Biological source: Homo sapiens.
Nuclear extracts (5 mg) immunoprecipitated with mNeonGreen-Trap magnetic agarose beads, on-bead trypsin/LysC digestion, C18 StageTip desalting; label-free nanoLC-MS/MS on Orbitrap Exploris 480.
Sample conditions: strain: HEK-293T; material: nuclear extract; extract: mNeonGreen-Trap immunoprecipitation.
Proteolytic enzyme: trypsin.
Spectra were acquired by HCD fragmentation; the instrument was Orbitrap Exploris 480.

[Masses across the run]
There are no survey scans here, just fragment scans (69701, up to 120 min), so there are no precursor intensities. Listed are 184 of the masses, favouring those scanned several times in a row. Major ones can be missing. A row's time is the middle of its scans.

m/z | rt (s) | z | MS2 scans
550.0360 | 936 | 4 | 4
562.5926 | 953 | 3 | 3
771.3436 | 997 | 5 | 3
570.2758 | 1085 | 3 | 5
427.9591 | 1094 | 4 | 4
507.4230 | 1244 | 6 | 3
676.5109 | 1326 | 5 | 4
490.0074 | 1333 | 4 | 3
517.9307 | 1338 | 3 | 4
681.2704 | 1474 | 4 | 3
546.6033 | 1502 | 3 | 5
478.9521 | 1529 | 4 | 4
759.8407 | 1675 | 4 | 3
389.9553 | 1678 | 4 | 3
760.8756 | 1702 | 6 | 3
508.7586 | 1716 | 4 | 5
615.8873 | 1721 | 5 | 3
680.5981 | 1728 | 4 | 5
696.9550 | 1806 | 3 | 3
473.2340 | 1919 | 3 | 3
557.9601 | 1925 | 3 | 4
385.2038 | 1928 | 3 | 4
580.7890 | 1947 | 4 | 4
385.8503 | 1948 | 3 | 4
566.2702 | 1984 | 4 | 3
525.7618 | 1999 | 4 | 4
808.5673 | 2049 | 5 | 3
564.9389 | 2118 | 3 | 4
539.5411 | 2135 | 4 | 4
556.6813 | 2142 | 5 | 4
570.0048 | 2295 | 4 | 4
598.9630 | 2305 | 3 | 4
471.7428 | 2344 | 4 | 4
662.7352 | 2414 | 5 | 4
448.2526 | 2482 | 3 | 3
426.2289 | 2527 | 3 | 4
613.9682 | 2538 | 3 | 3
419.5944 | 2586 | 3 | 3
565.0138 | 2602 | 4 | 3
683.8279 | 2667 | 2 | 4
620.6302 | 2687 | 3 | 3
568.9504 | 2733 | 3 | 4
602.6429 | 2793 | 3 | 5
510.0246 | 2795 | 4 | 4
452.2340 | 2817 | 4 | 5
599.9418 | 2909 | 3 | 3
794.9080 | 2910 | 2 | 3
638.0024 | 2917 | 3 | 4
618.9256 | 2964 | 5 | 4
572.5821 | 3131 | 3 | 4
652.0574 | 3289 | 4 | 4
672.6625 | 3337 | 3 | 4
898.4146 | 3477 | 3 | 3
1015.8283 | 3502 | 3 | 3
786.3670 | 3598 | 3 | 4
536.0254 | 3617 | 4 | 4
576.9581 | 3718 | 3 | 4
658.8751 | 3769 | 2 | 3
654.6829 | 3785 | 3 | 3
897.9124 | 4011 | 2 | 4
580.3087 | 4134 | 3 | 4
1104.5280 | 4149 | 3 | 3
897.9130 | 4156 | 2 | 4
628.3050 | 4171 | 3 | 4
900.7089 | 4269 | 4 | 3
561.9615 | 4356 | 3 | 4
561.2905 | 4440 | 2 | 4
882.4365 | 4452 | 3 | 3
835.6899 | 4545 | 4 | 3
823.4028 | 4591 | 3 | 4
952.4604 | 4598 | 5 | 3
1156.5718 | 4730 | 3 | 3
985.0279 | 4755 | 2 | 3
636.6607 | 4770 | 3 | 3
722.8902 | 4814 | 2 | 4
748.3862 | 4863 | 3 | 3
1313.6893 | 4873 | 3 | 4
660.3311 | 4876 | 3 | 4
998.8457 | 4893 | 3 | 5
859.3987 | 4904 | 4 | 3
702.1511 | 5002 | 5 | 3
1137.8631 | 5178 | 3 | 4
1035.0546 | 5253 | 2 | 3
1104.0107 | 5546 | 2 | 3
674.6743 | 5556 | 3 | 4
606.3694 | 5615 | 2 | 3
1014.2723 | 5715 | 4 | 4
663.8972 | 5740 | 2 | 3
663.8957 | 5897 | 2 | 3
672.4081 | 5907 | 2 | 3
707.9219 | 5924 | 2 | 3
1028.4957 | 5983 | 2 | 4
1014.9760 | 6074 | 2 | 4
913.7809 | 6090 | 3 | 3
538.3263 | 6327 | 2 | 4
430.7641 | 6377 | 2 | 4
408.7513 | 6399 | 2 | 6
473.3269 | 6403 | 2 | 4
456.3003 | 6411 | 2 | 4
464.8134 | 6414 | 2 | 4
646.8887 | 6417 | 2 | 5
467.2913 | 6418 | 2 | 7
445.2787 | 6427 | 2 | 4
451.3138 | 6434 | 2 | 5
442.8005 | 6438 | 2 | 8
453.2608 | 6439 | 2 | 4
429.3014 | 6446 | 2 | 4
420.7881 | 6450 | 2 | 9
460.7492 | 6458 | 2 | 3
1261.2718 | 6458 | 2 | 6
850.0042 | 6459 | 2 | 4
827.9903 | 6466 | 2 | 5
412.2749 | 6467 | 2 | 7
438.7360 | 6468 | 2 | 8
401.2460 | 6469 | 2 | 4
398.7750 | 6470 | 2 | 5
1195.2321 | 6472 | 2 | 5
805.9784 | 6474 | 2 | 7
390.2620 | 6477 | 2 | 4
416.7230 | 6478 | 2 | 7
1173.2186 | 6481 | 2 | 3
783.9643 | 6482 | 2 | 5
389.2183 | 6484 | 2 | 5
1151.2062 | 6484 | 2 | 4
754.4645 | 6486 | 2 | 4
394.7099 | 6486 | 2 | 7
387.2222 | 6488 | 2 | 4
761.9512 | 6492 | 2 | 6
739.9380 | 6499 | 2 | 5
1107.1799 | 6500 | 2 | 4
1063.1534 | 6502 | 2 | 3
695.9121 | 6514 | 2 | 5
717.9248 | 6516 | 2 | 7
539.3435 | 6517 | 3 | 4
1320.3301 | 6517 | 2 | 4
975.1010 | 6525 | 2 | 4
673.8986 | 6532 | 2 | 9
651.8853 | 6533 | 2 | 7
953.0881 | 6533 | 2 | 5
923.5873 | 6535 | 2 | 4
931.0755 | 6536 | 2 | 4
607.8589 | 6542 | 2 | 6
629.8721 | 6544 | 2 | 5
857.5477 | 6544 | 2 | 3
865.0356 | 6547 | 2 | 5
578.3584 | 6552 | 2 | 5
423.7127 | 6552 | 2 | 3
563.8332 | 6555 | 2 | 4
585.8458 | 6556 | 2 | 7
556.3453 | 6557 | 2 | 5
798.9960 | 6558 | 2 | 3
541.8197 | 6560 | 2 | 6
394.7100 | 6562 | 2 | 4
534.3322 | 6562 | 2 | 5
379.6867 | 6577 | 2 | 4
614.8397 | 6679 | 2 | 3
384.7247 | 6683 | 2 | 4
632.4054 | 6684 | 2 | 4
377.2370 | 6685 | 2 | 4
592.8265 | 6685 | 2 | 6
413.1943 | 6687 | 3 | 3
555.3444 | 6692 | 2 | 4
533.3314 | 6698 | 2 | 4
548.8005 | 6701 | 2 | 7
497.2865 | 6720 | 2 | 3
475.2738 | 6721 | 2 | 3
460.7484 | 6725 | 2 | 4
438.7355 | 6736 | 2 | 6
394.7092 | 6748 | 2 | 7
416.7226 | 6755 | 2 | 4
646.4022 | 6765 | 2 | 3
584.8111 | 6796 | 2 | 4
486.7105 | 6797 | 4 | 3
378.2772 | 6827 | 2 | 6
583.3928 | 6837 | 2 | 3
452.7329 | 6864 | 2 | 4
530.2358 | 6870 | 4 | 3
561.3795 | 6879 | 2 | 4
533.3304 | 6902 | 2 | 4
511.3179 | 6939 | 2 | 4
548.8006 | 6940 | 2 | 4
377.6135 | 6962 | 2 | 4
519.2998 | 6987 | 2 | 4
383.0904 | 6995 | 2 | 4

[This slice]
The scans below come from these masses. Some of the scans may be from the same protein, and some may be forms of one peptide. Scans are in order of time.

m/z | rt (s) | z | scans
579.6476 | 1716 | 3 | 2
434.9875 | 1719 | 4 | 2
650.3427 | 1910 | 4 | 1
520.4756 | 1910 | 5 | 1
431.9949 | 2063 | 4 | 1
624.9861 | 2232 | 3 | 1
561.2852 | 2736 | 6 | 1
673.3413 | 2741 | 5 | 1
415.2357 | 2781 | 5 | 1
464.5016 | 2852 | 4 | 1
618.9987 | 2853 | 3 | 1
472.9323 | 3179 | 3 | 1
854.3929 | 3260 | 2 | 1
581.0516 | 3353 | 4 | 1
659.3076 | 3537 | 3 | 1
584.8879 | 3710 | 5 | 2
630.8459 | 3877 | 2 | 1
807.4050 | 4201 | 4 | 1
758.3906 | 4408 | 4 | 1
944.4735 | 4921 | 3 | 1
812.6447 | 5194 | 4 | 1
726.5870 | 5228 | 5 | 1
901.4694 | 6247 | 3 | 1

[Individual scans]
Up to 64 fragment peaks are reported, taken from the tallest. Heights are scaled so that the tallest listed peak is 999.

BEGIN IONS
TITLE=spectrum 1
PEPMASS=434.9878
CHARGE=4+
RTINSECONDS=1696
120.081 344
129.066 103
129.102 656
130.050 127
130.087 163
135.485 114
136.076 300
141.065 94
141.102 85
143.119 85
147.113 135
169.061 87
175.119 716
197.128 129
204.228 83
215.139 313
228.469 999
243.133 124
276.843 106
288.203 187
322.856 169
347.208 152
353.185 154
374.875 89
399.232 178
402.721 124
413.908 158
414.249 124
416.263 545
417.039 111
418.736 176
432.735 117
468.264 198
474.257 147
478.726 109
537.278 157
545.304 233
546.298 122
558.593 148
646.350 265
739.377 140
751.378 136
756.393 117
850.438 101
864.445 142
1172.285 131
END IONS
Fragment assignments: 175.119 (y1); 288.203 (y2); 416.263 (y3); 545.304 (y4); 646.350 (y5); 243.133 (b2); 751.378 (b7); 864.445 (b8); 432.735 (b8^2); 546.298 (b10^2); 399.232 (y3-NH3); 756.393 (y6-H2O); 739.377 (y13-NH3^2); 215.139 (a2)
Candidate: LEGHKEGIVQTEQIR (prob. 0.99)

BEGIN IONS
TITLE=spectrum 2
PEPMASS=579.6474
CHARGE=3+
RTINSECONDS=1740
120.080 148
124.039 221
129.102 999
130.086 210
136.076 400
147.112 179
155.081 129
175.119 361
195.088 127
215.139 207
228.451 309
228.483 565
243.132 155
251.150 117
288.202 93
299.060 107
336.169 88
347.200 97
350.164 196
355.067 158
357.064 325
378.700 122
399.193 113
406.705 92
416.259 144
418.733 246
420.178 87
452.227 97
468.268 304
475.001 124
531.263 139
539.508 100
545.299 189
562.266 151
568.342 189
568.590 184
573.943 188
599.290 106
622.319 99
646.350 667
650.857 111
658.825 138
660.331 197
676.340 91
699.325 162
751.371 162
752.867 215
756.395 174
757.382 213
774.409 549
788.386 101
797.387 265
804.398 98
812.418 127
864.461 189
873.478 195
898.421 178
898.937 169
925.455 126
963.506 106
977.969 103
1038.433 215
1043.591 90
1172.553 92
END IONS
The same neutral mass as scan 1, at another charge. Shared peaks include scan 1's b2, b7, b8, y1, y2, y3, y4 and y5.
Fragment assignments: 175.119 (y1); 288.202 (y2); 416.259 (y3); 545.299 (y4); 646.350 (y5); 774.409 (y6); 873.478 (y7); 1043.591 (y9); 650.857 (y11^2); 812.418 (y14^2); 243.132 (b2); 751.371 (b7); 864.461 (b8); 756.395 (y6-H2O); 757.382 (y6-NH3); 378.700 (y6-H2O^2); 676.340 (b6-H2O); 215.139 (a2); 452.227 (int EGHK)
Candidate: LEGHKEGIVQTEQIR (prob. 0.99)

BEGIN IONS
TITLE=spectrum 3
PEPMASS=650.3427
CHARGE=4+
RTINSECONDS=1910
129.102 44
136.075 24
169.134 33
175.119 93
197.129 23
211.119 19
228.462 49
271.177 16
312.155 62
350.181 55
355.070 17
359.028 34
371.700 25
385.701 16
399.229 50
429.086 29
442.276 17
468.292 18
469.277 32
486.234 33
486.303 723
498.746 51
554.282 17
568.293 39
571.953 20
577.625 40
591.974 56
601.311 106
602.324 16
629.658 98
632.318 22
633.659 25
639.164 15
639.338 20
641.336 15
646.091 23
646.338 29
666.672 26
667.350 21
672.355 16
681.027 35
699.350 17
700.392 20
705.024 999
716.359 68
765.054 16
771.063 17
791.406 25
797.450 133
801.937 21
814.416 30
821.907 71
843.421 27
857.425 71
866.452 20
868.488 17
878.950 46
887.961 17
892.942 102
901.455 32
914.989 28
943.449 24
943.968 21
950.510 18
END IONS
Fragment assignments: 175.119 (y1); 486.303 (y4); 700.392 (y6); 797.450 (y7); 399.229 (y7^2); 868.488 (y8); 801.937 (y15^2); 866.452 (y16^2); 914.989 (y17^2); 950.510 (y18^2); 486.234 (b4); 699.350 (b6); 350.181 (b6^2); 385.701 (b7^2); 498.746 (b9^2); 577.625 (b16^3); 901.455 (b17^2); 601.311 (b17^3); 633.659 (b18^3); 666.672 (b19^3); 705.024 (b20^3); 771.063 (b22^3); 271.177 (y2-NH3); 468.292 (y4-H2O); 469.277 (y4-NH3); 602.324 (y12-H2O^2); 211.119 (b2-NH3); 632.318 (b11-NH3^2); 716.359 (b13-NH3^2); 821.907 (b15-NH3^2); 857.425 (b16-NH3^2); 892.942 (b17-NH3^2); 646.091 (p-NH3^4); 169.134 (int PV-CO); 197.129 (int PV); 312.155 (int PVD); 646.338 (p-NH3^4+i)
Candidate: AREEGRAPEQRPAPNAAPVDPTLR (prob. 0.99)

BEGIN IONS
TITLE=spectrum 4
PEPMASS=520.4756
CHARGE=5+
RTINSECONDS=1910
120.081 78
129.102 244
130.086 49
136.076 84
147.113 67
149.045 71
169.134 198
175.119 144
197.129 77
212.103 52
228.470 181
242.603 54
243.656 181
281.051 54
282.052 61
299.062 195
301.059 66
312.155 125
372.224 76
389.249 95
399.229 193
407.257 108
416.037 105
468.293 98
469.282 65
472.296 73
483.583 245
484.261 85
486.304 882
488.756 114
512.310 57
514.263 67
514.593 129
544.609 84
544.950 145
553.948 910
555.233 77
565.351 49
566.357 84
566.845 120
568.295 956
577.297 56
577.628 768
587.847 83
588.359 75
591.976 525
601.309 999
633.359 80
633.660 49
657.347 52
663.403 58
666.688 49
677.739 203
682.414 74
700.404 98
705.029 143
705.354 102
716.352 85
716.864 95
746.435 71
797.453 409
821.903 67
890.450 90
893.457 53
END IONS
Same neutral mass as scan 3, in a different charge state and at about the same time. Recurring here: scan 3's b17^3, b18^3, b20^3, y1, y4, y6, y7 and y7^2.
Fragment assignments: 175.119 (y1); 389.249 (y3); 486.304 (y4); 243.656 (y4^2); 700.404 (y6); 797.453 (y7); 399.229 (y7^2); 483.583 (b13^3); 553.948 (b15^3); 577.628 (b16^3); 601.309 (b17^3); 633.660 (b18^3); 666.688 (b19^3); 705.029 (b20^3); 372.224 (y3-NH3); 468.293 (y4-H2O); 469.282 (y4-NH3); 716.352 (b13-NH3^2); 821.903 (b15-NH3^2); 169.134 (int PV-CO); 197.129 (int PV); 212.103 (int PN); 312.155 (int PVD)
Candidate: AREEGRAPEQRPAPNAAPVDPTLR (prob. 0.90)

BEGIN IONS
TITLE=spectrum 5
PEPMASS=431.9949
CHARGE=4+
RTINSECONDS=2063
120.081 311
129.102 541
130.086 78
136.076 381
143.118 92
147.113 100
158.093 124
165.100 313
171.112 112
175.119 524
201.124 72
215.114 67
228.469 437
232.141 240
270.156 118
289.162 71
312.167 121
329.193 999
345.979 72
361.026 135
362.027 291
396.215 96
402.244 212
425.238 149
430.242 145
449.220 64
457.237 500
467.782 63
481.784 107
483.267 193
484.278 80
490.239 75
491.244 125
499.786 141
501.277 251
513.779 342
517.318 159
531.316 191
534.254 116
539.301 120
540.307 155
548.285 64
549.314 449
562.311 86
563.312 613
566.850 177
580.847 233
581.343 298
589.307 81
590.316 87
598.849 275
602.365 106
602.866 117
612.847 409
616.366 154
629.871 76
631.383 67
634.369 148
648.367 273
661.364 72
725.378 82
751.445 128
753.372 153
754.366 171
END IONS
Fragment assignments: 175.119 (y1); 232.141 (y2); 329.193 (y3); 165.100 (y3^2); 430.242 (y4); 501.277 (y5); 457.237 (b7^2); 513.779 (b8^2); 563.312 (b9^2); 612.847 (b10^2); 648.367 (b11^2); 158.093 (y1-NH3); 215.114 (y2-NH3); 312.167 (y3-NH3); 483.267 (y5-H2O)
Candidate: M[+15.9949]LNRRPEIVVATPGR (prob. 0.99)
Likely interfering peptide: AFRDVYHLNR/3 at m/z 430.89, with 289.162 (y2); 402.244 (y3); 490.239 (b4); 539.301 (y4); 589.307 (b5)

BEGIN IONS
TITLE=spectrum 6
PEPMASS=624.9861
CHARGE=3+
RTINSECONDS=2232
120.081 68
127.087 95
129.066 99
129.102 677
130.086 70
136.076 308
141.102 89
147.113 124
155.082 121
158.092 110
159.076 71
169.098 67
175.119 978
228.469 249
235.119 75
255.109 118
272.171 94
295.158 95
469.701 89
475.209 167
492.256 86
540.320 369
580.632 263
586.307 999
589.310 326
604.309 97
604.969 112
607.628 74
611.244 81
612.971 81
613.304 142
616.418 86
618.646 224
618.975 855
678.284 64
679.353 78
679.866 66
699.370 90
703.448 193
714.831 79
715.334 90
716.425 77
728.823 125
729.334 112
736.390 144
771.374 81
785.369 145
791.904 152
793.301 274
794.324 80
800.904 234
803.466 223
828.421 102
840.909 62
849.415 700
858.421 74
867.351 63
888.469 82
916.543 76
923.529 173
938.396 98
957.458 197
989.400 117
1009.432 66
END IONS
Fragment assignments: none
Candidate: unassigned

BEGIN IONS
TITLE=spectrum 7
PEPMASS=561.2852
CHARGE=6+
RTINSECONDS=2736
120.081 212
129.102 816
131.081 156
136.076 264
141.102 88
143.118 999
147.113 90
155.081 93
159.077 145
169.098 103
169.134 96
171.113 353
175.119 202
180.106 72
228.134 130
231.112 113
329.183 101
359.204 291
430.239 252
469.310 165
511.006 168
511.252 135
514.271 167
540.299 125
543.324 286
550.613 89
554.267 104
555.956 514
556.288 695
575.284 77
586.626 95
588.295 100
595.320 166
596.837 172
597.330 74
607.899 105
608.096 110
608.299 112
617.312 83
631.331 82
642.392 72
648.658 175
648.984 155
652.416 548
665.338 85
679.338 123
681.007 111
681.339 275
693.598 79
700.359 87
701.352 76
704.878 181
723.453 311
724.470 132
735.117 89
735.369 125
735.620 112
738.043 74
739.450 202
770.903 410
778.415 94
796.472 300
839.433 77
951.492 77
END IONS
Fragment assignments: 175.119 (y1); 359.204 (y3); 180.106 (y3^2); 430.239 (y4); 543.324 (y5); 642.392 (y6); 739.450 (y7); 796.472 (y8); 770.903 (y15^2); 514.271 (y15^3); 839.433 (y16^2); 700.359 (y20^3); 171.113 (b2); 228.134 (b3); 329.183 (b4); 608.299 (b18^3); 143.118 (a2)
Candidate: GLGTPPAAMMSHLNGLHHPGHTQSHGPVLAPSR (prob. 0.90)

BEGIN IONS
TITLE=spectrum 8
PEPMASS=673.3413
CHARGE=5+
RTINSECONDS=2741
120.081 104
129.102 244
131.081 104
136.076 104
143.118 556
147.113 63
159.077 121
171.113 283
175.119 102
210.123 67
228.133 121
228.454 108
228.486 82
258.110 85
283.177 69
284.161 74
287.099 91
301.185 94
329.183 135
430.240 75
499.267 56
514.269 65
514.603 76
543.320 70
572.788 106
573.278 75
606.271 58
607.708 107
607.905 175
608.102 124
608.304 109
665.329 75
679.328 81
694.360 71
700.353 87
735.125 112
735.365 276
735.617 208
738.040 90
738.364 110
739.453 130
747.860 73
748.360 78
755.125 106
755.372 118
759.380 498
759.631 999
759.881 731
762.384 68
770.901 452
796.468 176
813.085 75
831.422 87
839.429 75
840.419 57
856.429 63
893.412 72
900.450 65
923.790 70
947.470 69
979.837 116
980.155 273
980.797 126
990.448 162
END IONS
The same neutral mass as scan 7, at another charge and at about the same time. Shared peaks include that scan's y4, y5, y7, y8, y15^2, y15^3, y16^2 and y20^3.
Fragment assignments: 175.119 (y1); 430.240 (y4); 543.320 (y5); 739.453 (y7); 796.468 (y8); 770.901 (y15^2); 514.269 (y15^3); 839.429 (y16^2); 700.353 (y20^3); 738.040 (y21^3); 856.429 (y24^3); 923.790 (y26^3); 947.470 (y27^3); 979.837 (y28^3); 171.113 (b2); 228.133 (b3); 329.183 (b4); 608.304 (b18^3); 762.384 (y15-NH3^2); 210.123 (b3-H2O); 143.118 (a2); 301.185 (a4); 514.603 (y15^3+i)
Candidate: GLGTPPAAMMSHLNGLHHPGHTQSHGPVLAPSR (prob. 0.99)

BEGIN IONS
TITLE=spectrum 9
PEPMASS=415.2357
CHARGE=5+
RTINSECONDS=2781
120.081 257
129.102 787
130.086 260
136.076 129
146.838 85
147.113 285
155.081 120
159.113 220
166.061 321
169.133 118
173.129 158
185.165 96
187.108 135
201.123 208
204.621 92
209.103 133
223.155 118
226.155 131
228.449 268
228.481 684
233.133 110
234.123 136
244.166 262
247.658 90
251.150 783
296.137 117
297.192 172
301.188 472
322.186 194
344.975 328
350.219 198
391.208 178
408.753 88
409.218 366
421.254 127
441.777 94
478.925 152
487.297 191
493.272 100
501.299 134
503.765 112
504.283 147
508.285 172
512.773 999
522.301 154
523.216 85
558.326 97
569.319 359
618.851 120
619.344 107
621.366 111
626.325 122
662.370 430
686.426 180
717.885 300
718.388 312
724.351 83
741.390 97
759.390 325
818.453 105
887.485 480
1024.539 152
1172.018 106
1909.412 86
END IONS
Fragment assignments: none
Candidate: unidentified

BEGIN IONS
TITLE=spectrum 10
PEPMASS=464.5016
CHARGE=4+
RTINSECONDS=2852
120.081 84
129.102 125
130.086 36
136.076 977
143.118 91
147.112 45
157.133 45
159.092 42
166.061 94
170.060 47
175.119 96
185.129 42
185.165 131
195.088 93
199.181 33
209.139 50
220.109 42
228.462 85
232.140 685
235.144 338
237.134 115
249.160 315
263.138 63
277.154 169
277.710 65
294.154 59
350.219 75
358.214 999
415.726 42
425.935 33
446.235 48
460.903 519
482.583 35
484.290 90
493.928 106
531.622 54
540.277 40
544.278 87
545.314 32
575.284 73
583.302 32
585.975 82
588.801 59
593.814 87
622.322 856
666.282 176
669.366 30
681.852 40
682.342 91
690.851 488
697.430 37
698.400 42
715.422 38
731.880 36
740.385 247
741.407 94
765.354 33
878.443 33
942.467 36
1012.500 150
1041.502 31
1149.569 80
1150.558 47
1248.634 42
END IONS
Fragment assignments: 175.119 (y1); 232.140 (y2); 446.235 (y4); 715.422 (y6); 358.214 (y6^2); 415.726 (y7^2); 544.278 (y9^2); 593.814 (y10^2); 622.322 (y11^2); 690.851 (y12^2); 460.903 (y12^3); 740.385 (y13^2); 493.928 (y13^3); 531.622 (y14^3); 585.975 (y15^3); 263.138 (b2); 669.366 (b6); 698.400 (y6-NH3); 942.467 (y8-NH3); 681.852 (y12-H2O^2); 682.342 (y12-NH3^2); 235.144 (a2); 195.088 (int HG); 209.139 (int VH-CO); 237.134 (int VH); 249.160 (int YI-CO); 277.154 (int YI); 294.154 (int VHG); 350.219 (int IVH); 484.290 (int DLRV); 136.076 (immonium Y)
Candidate: VYIVHGVQEDLRVDGR (prob. 0.99)

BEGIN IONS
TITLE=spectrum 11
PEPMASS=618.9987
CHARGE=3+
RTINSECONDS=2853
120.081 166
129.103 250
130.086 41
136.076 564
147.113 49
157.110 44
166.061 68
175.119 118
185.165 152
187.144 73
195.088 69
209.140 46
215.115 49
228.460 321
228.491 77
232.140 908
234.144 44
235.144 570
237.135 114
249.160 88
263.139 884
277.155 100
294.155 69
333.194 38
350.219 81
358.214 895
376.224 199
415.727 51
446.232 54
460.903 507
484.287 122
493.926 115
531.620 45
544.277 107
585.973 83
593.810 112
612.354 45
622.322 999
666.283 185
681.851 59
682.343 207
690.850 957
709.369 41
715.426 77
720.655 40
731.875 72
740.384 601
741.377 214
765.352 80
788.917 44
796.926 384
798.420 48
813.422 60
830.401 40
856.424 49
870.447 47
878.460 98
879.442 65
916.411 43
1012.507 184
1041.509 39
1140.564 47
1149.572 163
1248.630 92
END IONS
Same neutral mass as scan 10, in a different charge state and at about the same time. The peaks in common include scan 10's y9^2, y10^2, y11^2, y12^2, y13^2, y13^3, y14^3 and y15^3.
Fragment assignments: 175.119 (y1); 232.140 (y2); 446.232 (y4); 715.426 (y6); 358.214 (y6^2); 415.727 (y7^2); 544.277 (y9^2); 593.810 (y10^2); 622.322 (y11^2); 690.850 (y12^2); 740.384 (y13^2); 493.926 (y13^3); 796.926 (y14^2); 531.620 (y14^3); 878.460 (y15^2); 585.973 (y15^3); 263.139 (b2); 376.224 (b3); 612.354 (b5); 1140.564 (b10); 157.110 (y1-H2O); 215.115 (y2-NH3); 813.422 (y7-NH3); 681.851 (y12-H2O^2); 682.343 (y12-NH3^2); 731.875 (y13-NH3^2); 235.144 (a2); 195.088 (int HG); 209.140 (int VH-CO); 237.135 (int VH); 249.160 (int YI-CO); 277.155 (int YI); 294.155 (int VHG); 350.219 (int IVH); 484.287 (int DLRV); 136.076 (immonium Y)
Candidate: VYIVHGVQEDLRVDGR (prob. 0.99)

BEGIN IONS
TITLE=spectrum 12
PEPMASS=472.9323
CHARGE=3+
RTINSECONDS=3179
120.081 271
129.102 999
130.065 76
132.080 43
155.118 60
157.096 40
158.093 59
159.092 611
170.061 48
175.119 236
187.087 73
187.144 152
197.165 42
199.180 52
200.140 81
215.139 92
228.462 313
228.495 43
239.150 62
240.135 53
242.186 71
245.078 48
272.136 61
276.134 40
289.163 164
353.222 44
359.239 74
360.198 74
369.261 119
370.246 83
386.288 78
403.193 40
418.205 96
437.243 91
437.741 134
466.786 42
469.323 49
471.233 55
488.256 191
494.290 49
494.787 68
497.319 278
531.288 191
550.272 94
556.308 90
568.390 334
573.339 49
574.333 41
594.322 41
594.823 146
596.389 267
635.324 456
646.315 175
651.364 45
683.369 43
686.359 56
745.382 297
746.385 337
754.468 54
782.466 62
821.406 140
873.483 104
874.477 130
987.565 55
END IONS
Fragment assignments: 175.119 (y1); 360.198 (y3); 488.256 (y4); 635.324 (y5); 821.406 (y6); 369.261 (b3); 497.319 (b4); 596.389 (b5); 782.466 (b6); 158.093 (y1-NH3); 471.233 (y4-NH3); 239.150 (b2-NH3); 120.081 (b2-NH3^2); 469.323 (a4); 568.390 (a5); 754.468 (a6); 159.092 (immonium W)
Candidate: RVLQVWFQNAR (prob. 0.70); or RVIQVWFQNAR (prob. 0.30)
Leucine and isoleucine cannot be told apart here.
Likely interfering peptide: KQLADETLLKVDLENR/4 at m/z 472.02, with 289.163 (y2); 370.246 (b3); 418.205 (y3); 531.288 (y4); 556.308 (b5); 646.315 (y5); 745.382 (y6); 873.483 (y7)

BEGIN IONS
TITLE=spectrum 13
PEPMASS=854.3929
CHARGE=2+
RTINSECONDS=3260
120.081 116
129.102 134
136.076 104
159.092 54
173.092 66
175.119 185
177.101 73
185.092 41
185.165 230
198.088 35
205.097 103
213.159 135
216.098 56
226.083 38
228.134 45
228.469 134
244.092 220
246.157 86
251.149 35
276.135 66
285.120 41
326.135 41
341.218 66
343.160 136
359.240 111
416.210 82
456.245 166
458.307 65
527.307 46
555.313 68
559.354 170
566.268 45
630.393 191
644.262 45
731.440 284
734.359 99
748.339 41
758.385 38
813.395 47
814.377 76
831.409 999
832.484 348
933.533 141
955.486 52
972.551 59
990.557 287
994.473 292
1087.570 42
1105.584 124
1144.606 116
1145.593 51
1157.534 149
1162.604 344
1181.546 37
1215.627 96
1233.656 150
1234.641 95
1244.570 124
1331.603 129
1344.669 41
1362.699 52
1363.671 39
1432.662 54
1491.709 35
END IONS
Fragment assignments: 175.119 (y1); 566.268 (y6); 734.359 (y8); 831.409 (y9); 416.210 (y9^2); 994.473 (y10); 1157.534 (y11); 1244.570 (y12); 1331.603 (y13); 1432.662 (y14); 205.097 (b2); 276.135 (b3); 814.377 (y9-NH3); 177.101 (a2); 120.081 (immonium F); 136.076 (immonium Y)
Candidate: GFATSSYYPPAGGGYGR (prob. 0.99)

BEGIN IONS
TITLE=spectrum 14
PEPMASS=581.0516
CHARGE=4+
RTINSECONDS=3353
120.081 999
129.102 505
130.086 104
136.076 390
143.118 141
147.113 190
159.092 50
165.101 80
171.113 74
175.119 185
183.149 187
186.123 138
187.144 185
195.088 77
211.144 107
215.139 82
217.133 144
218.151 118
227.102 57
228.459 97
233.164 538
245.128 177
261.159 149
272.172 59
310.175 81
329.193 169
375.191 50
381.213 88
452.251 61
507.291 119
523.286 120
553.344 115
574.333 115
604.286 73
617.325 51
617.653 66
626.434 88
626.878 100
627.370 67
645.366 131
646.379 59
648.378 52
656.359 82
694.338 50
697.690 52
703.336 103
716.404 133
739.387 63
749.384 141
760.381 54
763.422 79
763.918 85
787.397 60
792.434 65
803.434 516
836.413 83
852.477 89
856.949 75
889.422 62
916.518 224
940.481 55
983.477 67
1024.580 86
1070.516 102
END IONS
Fragment assignments: 147.113 (y1); 218.151 (y2); 381.213 (y3); 452.251 (y4); 523.286 (y5); 749.384 (y7); 375.191 (y7^2); 836.413 (y8); 983.477 (y9); 1070.516 (y10); 604.286 (y11^2); 703.336 (y13^2); 261.159 (b2); 803.434 (b7); 916.518 (b8); 507.291 (b9^2); 129.102 (y1-H2O); 130.086 (y1-NH3); 694.338 (y13-H2O^2); 617.325 (b11-H2O^2); 233.164 (a2); 183.149 (int IP-CO); 186.123 (int GK); 211.144 (int IP); 227.102 (int PE); 120.081 (immonium F); 136.076 (immonium Y)
Candidate: FIVGKEEIPTHSFSPEAAYAK (prob. 0.99)

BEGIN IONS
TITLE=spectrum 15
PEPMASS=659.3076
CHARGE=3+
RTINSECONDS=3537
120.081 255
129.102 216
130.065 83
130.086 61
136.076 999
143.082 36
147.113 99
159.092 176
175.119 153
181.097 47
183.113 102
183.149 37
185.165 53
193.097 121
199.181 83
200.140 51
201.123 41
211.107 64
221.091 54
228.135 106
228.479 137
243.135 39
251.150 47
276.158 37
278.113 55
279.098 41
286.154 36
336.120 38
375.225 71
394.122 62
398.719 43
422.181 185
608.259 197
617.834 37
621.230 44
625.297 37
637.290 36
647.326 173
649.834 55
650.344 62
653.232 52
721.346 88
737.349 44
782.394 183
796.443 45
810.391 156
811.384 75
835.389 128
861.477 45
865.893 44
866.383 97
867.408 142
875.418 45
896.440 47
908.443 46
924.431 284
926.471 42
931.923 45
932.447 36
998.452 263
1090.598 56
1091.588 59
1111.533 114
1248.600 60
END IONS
Fragment assignments: 175.119 (y1); 422.181 (y4); 608.259 (y5); 721.346 (y6); 835.389 (y7); 998.452 (y8); 1111.533 (y9); 1248.600 (y10); 931.923 (y15^2); 228.135 (b2); 865.893 (y14-H2O^2); 866.383 (y14-NH3^2); 211.107 (b2-NH3); 200.140 (a2); 251.150 (int HI); 278.113 (int YN); 136.076 (immonium Y); 159.092 (immonium W)
Candidate: LNQENEHIYNLWCSGR (prob. 0.99)

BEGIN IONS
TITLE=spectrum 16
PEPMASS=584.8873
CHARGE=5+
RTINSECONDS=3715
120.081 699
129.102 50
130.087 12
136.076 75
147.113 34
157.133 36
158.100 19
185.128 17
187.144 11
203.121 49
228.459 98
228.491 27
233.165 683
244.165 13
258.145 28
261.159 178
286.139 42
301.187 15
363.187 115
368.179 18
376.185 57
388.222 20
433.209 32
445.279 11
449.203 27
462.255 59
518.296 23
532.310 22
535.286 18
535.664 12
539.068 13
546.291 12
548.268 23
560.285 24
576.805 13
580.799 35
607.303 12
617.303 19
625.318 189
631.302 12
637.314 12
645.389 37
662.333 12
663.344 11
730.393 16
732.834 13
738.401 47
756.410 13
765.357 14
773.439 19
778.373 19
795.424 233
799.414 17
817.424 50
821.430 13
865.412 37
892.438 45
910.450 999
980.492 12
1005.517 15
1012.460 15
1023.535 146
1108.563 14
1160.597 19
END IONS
Fragment assignments: 147.113 (y1); 244.165 (y2); 301.187 (y3); 388.222 (y4); 535.286 (y5); 663.344 (y6); 778.373 (y7); 865.412 (y8); 433.209 (y8^2); 1012.460 (y9); 732.834 (y13^2); 631.302 (y17^3); 368.179 (b3); 129.102 (y1-H2O); 130.087 (y1-NH3); 203.121 (a2); 120.081 (immonium F); 136.076 (immonium Y)
Candidate: MVHFLTHYADKIESVHFSDQFSGPK (prob. 0.99)
Likely interfering peptide: MRLESLSYQLSGLQK/3 at m/z 584.98, with 445.279 (y4); 532.310 (y5); 617.303 (b5); 645.389 (y6); 730.393 (b6); 817.424 (b7); 980.492 (b8)

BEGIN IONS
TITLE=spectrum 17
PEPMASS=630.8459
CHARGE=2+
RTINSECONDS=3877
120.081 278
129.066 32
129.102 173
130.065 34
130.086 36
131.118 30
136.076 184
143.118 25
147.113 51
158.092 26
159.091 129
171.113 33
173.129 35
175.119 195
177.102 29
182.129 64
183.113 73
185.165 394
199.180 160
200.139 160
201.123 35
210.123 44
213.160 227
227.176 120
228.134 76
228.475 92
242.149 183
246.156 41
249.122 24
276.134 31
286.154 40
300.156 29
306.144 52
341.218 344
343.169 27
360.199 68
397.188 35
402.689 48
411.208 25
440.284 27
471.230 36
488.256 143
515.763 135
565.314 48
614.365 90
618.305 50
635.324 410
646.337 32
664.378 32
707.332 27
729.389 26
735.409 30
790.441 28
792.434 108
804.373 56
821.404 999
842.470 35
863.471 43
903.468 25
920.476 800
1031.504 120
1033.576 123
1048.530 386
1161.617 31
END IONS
Fragment assignments: 175.119 (y1); 246.156 (y2); 360.199 (y3); 488.256 (y4); 635.324 (y5); 821.404 (y6); 411.208 (y6^2); 920.476 (y7); 1048.530 (y8); 1161.617 (y9); 213.160 (b2); 341.218 (b3); 440.284 (b4); 158.092 (y1-NH3); 343.169 (y3-NH3); 471.230 (y4-NH3); 618.305 (y5-NH3); 804.373 (y6-NH3); 402.689 (y6-NH3^2); 1031.504 (y8-NH3); 185.165 (a2); 200.139 (int QV-CO); 228.134 (int QV); 242.149 (int LQ); 276.134 (int FQ); 286.154 (int VW); 120.081 (immonium F); 159.091 (immonium W)
Candidate: VLQVWFQNAR (prob. 0.70); or VIQVWFQNAR (prob. 0.30)
Leucine and isoleucine cannot be told apart here.
Likely interfering peptide: LLLGAGAVAYGVR/2 at m/z 630.38, with 227.176 (b2); 664.378 (y6); 735.409 (y7); 792.434 (y8); 863.471 (y9); 1033.576 (y11)

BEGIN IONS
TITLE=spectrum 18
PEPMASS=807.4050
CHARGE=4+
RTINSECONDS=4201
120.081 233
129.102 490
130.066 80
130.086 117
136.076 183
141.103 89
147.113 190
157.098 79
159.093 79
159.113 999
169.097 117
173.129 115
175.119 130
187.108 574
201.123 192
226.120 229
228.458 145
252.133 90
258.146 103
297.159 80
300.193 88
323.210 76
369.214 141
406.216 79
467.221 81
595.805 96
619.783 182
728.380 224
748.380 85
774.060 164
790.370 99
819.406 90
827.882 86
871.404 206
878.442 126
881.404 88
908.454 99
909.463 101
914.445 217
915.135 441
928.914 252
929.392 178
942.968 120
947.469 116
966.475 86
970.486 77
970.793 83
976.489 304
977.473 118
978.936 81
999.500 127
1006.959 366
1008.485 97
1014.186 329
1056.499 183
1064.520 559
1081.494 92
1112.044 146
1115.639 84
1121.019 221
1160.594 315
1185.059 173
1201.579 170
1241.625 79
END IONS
Fragment assignments: 147.113 (y1); 406.216 (y3); 619.783 (y10^2); 827.882 (y14^2); 871.404 (y15^2); 928.914 (y16^2); 1006.959 (y18^2); 1056.499 (y19^2); 1121.019 (y20^2); 1185.059 (y21^2); 790.370 (y21^3); 1241.625 (y22^2); 914.445 (y25^3); 947.469 (y26^3); 976.489 (y27^3); 1014.186 (y28^3); 187.108 (b2); 300.193 (b3); 1115.639 (b11); 129.102 (y1-H2O); 130.086 (y1-NH3); 258.146 (y2-NH3); 169.097 (b2-H2O); 369.214 (b4-H2O); 159.113 (a2); 157.098 (int VG); 173.129 (int IS-CO); 201.123 (int IS)
Candidate: SVISVTSALKEVGVDSSLTDTRETSEEMQK (prob. 0.99)
Likely interfering peptide: AGPATSPPKTPPQLEALQELHPYMEGAQLR/4 at m/z 807.67, with 175.119 (y1); 226.120 (b3); 297.159 (b4); 1064.520 (y9); 1201.579 (y10)

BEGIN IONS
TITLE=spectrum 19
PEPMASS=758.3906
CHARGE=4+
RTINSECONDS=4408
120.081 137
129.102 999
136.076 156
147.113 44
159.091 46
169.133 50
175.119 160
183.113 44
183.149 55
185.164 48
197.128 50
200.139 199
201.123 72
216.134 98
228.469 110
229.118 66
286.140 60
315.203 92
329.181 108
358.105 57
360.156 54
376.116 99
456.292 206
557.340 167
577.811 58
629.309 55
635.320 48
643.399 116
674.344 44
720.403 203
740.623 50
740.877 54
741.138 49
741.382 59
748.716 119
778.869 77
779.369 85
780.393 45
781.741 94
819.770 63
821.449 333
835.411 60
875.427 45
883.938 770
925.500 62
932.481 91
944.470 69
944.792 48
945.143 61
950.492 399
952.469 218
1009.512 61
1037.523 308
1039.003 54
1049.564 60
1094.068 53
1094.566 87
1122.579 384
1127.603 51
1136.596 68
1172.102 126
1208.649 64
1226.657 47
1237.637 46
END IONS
Fragment assignments: 175.119 (y1); 674.344 (y5); 778.869 (y12^2); 835.411 (y13^2); 883.938 (y14^2); 952.469 (y15^2); 635.320 (y15^3); 1037.523 (y17^2); 1094.068 (y18^2); 1122.579 (y19^2); 748.716 (y19^3); 1172.102 (y20^2); 781.741 (y20^3); 944.470 (y24^3); 740.623 (y25^4); 200.139 (b2); 329.181 (b3); 1127.603 (b11); 875.427 (y14-NH3^2); 183.113 (b2-NH3); 358.105 (int EMD-H2O); 360.156 (int MDL); 376.116 (int EMD); 120.081 (immonium F); 740.877 (y25^4+i); 779.369 (y12^2+i); 1094.566 (y18^2+i)
Candidate: AKEMDLVGLGLHPLFSSRFEEEELQR (prob. 0.90)
Likely interfering peptide: SKVPVLDEGLTSVETYTPAIR/3 at m/z 759.08, with 216.134 (b2); 315.203 (b3); 456.292 (y4); 557.340 (y5); 720.403 (y6); 821.449 (y7); 925.500 (b9); 950.492 (y8); 1049.564 (y9); 1136.596 (y10); 1226.657 (b12); 1237.637 (y11)

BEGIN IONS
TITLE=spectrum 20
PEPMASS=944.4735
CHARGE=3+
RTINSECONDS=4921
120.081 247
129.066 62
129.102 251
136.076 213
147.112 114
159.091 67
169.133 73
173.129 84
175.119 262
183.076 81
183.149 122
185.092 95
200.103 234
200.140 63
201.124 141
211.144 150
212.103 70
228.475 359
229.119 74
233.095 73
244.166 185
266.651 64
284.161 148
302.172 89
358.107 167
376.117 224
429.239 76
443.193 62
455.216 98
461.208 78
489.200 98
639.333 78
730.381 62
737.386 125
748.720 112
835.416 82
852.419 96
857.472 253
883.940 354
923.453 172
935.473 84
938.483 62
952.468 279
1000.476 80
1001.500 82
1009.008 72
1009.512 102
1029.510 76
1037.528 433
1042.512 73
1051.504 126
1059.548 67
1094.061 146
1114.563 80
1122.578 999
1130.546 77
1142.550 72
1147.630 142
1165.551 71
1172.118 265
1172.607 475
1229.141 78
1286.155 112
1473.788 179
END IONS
Against scan 19, the neutral mass is about 199.13 Da lighter. Shared peaks include scan 19's y1, y13^2, y14^2, y15^2, y17^2, y18^2, y19^2 and y20^2.
Fragment assignments: 175.119 (y1); 835.416 (y13^2); 883.940 (y14^2); 952.468 (y15^2); 1009.008 (y16^2); 1037.528 (y17^2); 1094.061 (y18^2); 1122.578 (y19^2); 1172.118 (y20^2); 1286.155 (y22^2); 376.117 (b3); 489.200 (b4); 358.107 (b3-H2O); 233.095 (a2); 461.208 (a4); 938.483 (p-H2O^3); 120.081 (immonium F); 1009.512 (y16^2+i)
Candidate: EMDLVGLGLHPLFSSRFEEEELQR (prob. 0.90)

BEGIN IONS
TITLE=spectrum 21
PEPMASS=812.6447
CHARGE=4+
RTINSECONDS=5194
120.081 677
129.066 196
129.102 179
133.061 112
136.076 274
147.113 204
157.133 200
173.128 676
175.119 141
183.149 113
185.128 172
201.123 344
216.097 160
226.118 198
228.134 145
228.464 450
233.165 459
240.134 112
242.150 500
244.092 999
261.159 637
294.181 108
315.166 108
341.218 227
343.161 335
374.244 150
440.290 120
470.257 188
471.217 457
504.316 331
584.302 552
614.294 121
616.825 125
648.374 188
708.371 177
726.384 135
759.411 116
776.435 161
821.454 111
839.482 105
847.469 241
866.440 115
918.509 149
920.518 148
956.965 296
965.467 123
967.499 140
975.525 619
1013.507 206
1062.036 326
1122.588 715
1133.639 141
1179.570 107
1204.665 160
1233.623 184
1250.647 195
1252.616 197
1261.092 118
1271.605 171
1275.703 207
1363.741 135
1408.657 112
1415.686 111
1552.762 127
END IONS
Fragment assignments: 175.119 (y1); 226.118 (y3^2); 614.294 (y4); 1271.605 (y11); 1408.657 (y12); 965.467 (y17^2); 1179.570 (y21^2); 1261.092 (y22^2); 185.128 (b2); 242.150 (b3); 584.302 (b7); 726.384 (b9); 708.371 (b9-H2O); 157.133 (a2); 216.097 (int GAS); 240.134 (int PAA); 343.161 (int ASSP); 120.081 (immonium F); 136.076 (immonium Y)
Candidate: LAGASSPAAYDEALAELHAHGPAAFVDYFER with an M+1 precursor (prob. 0.90)

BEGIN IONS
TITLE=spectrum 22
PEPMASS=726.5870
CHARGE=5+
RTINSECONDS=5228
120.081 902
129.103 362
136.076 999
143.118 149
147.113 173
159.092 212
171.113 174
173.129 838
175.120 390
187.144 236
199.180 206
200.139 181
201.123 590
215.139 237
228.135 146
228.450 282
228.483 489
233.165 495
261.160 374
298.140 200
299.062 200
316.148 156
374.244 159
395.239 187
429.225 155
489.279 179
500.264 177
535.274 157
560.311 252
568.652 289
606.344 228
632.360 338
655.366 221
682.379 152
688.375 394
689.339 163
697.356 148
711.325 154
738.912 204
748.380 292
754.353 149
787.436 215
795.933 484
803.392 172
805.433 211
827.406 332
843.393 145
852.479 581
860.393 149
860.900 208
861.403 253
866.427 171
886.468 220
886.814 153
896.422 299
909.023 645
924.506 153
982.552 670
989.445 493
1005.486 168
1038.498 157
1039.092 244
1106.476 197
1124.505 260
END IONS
Fragment assignments: 175.120 (y1); 395.239 (y6^2); 632.360 (y10^2); 738.912 (y12^2); 795.933 (y13^2); 852.479 (y14^2); 568.652 (y14^3); 909.023 (y15^2); 606.344 (y15^3); 982.552 (y16^2); 655.366 (y16^3); 1039.092 (y17^2); 860.393 (b7); 1124.505 (b9); 787.436 (y13-NH3^2); 1106.476 (b9-H2O); 711.325 (b12-H2O^2); 298.140 (int LDS-H2O); 316.148 (int LDS); 374.244 (int ILF); 120.081 (immonium F); 136.076 (immonium Y)
Candidate: EGQPREYYTLDSILFLLNNVHLSHPVYVRR (prob. 0.90)

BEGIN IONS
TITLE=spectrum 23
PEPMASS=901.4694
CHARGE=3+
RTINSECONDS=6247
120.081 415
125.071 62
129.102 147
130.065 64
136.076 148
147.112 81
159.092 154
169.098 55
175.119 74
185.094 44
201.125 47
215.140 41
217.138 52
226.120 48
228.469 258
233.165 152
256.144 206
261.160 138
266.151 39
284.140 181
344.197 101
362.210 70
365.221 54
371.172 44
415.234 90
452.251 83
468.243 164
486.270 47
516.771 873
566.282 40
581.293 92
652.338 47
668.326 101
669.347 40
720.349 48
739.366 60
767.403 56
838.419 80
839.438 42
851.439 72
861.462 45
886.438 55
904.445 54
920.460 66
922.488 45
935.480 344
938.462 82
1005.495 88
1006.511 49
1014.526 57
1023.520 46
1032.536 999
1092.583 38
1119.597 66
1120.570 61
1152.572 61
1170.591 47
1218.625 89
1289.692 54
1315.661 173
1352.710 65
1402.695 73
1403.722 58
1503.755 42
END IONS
Fragment assignments: 147.112 (y1); 261.160 (y3); 935.480 (b9); 468.243 (b9^2); 1032.536 (b10); 516.771 (b10^2); 581.293 (b11^2); 129.102 (y1-H2O); 486.270 (y5-H2O); 1023.520 (y21-H2O^2); 1014.526 (b10-H2O)
Candidate: QGDLQPPAKPEQGSSASRPVPASRGGK (prob. 0.60)

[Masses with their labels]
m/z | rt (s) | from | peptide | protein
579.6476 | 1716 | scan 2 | LEGHKEGIVQTEQIR | CDC73
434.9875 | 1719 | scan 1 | LEGHKEGIVQTEQIR | CDC73
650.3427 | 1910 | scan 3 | AREEGRAPEQRPAPNAAPVDPTLR | CDC73
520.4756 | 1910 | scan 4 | AREEGRAPEQRPAPNAAPVDPTLR | CDC73
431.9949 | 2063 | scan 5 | M[+15.9949]LNRRPEIVVATPGR | DDX24
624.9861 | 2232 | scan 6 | unknown | -
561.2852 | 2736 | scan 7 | GLGTPPAAMMSHLNGLHHPGHTQSHGPVLAPSR | ONECUT2
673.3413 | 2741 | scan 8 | GLGTPPAAMMSHLNGLHHPGHTQSHGPVLAPSR | ONECUT2
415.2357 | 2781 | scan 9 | unknown | -
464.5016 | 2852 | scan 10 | VYIVHGVQEDLRVDGR | EXOSC7
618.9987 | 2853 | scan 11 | VYIVHGVQEDLRVDGR | EXOSC7
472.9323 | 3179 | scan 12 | RVLQVWFQNAR (I or L uncertain) | LHX2 (or a close relative)
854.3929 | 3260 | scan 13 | GFATSSYYPPAGGGYGR | HOXB6
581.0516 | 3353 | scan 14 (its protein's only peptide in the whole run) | FIVGKEEIPTHSFSPEAAYAK | TMEM135 (rests on one peptide)
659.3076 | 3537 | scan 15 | LNQENEHIYNLWCSGR | CCDC47
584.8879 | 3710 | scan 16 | MVHFLTHYADKIESVHFSDQFSGPK | CCDC47
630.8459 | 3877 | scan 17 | VLQVWFQNAR (I or L uncertain) | LHX2 (or a close relative)
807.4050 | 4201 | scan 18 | SVISVTSALKEVGVDSSLTDTRETSEEMQK | NEK1
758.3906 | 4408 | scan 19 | AKEMDLVGLGLHPLFSSRFEEEELQR | DDX54
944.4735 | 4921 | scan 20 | EMDLVGLGLHPLFSSRFEEEELQR | DDX54
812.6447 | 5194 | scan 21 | LAGASSPAAYDEALAELHAHGPAAFVDYFER with an M+1 precursor | ZSWIM9 (or a close relative)
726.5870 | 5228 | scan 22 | EGQPREYYTLDSILFLLNNVHLSHPVYVRR | CDC73
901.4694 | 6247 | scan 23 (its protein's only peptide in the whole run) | QGDLQPPAKPEQGSSASRPVPASRGGK (uncertain) | TBC1D3L, if the peptide is right (rests on one peptide)

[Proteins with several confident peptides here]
- Scans 1, 2, 3, 4 and 22: 3 peptides of Parafibromin (CDC73, Q6P1J9). These scans cover residues 48-77, 157-171 and 258-281 of its 531 residues.
- Scans 12 and 17: 2 peptides of LIM/homeobox protein Lhx2 (LHX2, P50458). These scans cover residues 308-318 of its 406 residues. Each could also come from a close relative.
- Scans 15 and 16: 2 peptides of PAT complex subunit CCDC47 (CCDC47, Q96A33). These scans cover residues 197-212 and 317-341 of its 483 residues.
- Scans 19 and 20: 2 peptides of ATP-dependent RNA helicase DDX54 (DDX54, Q8TDD1). These scans cover residues 534-559 of its 881 residues.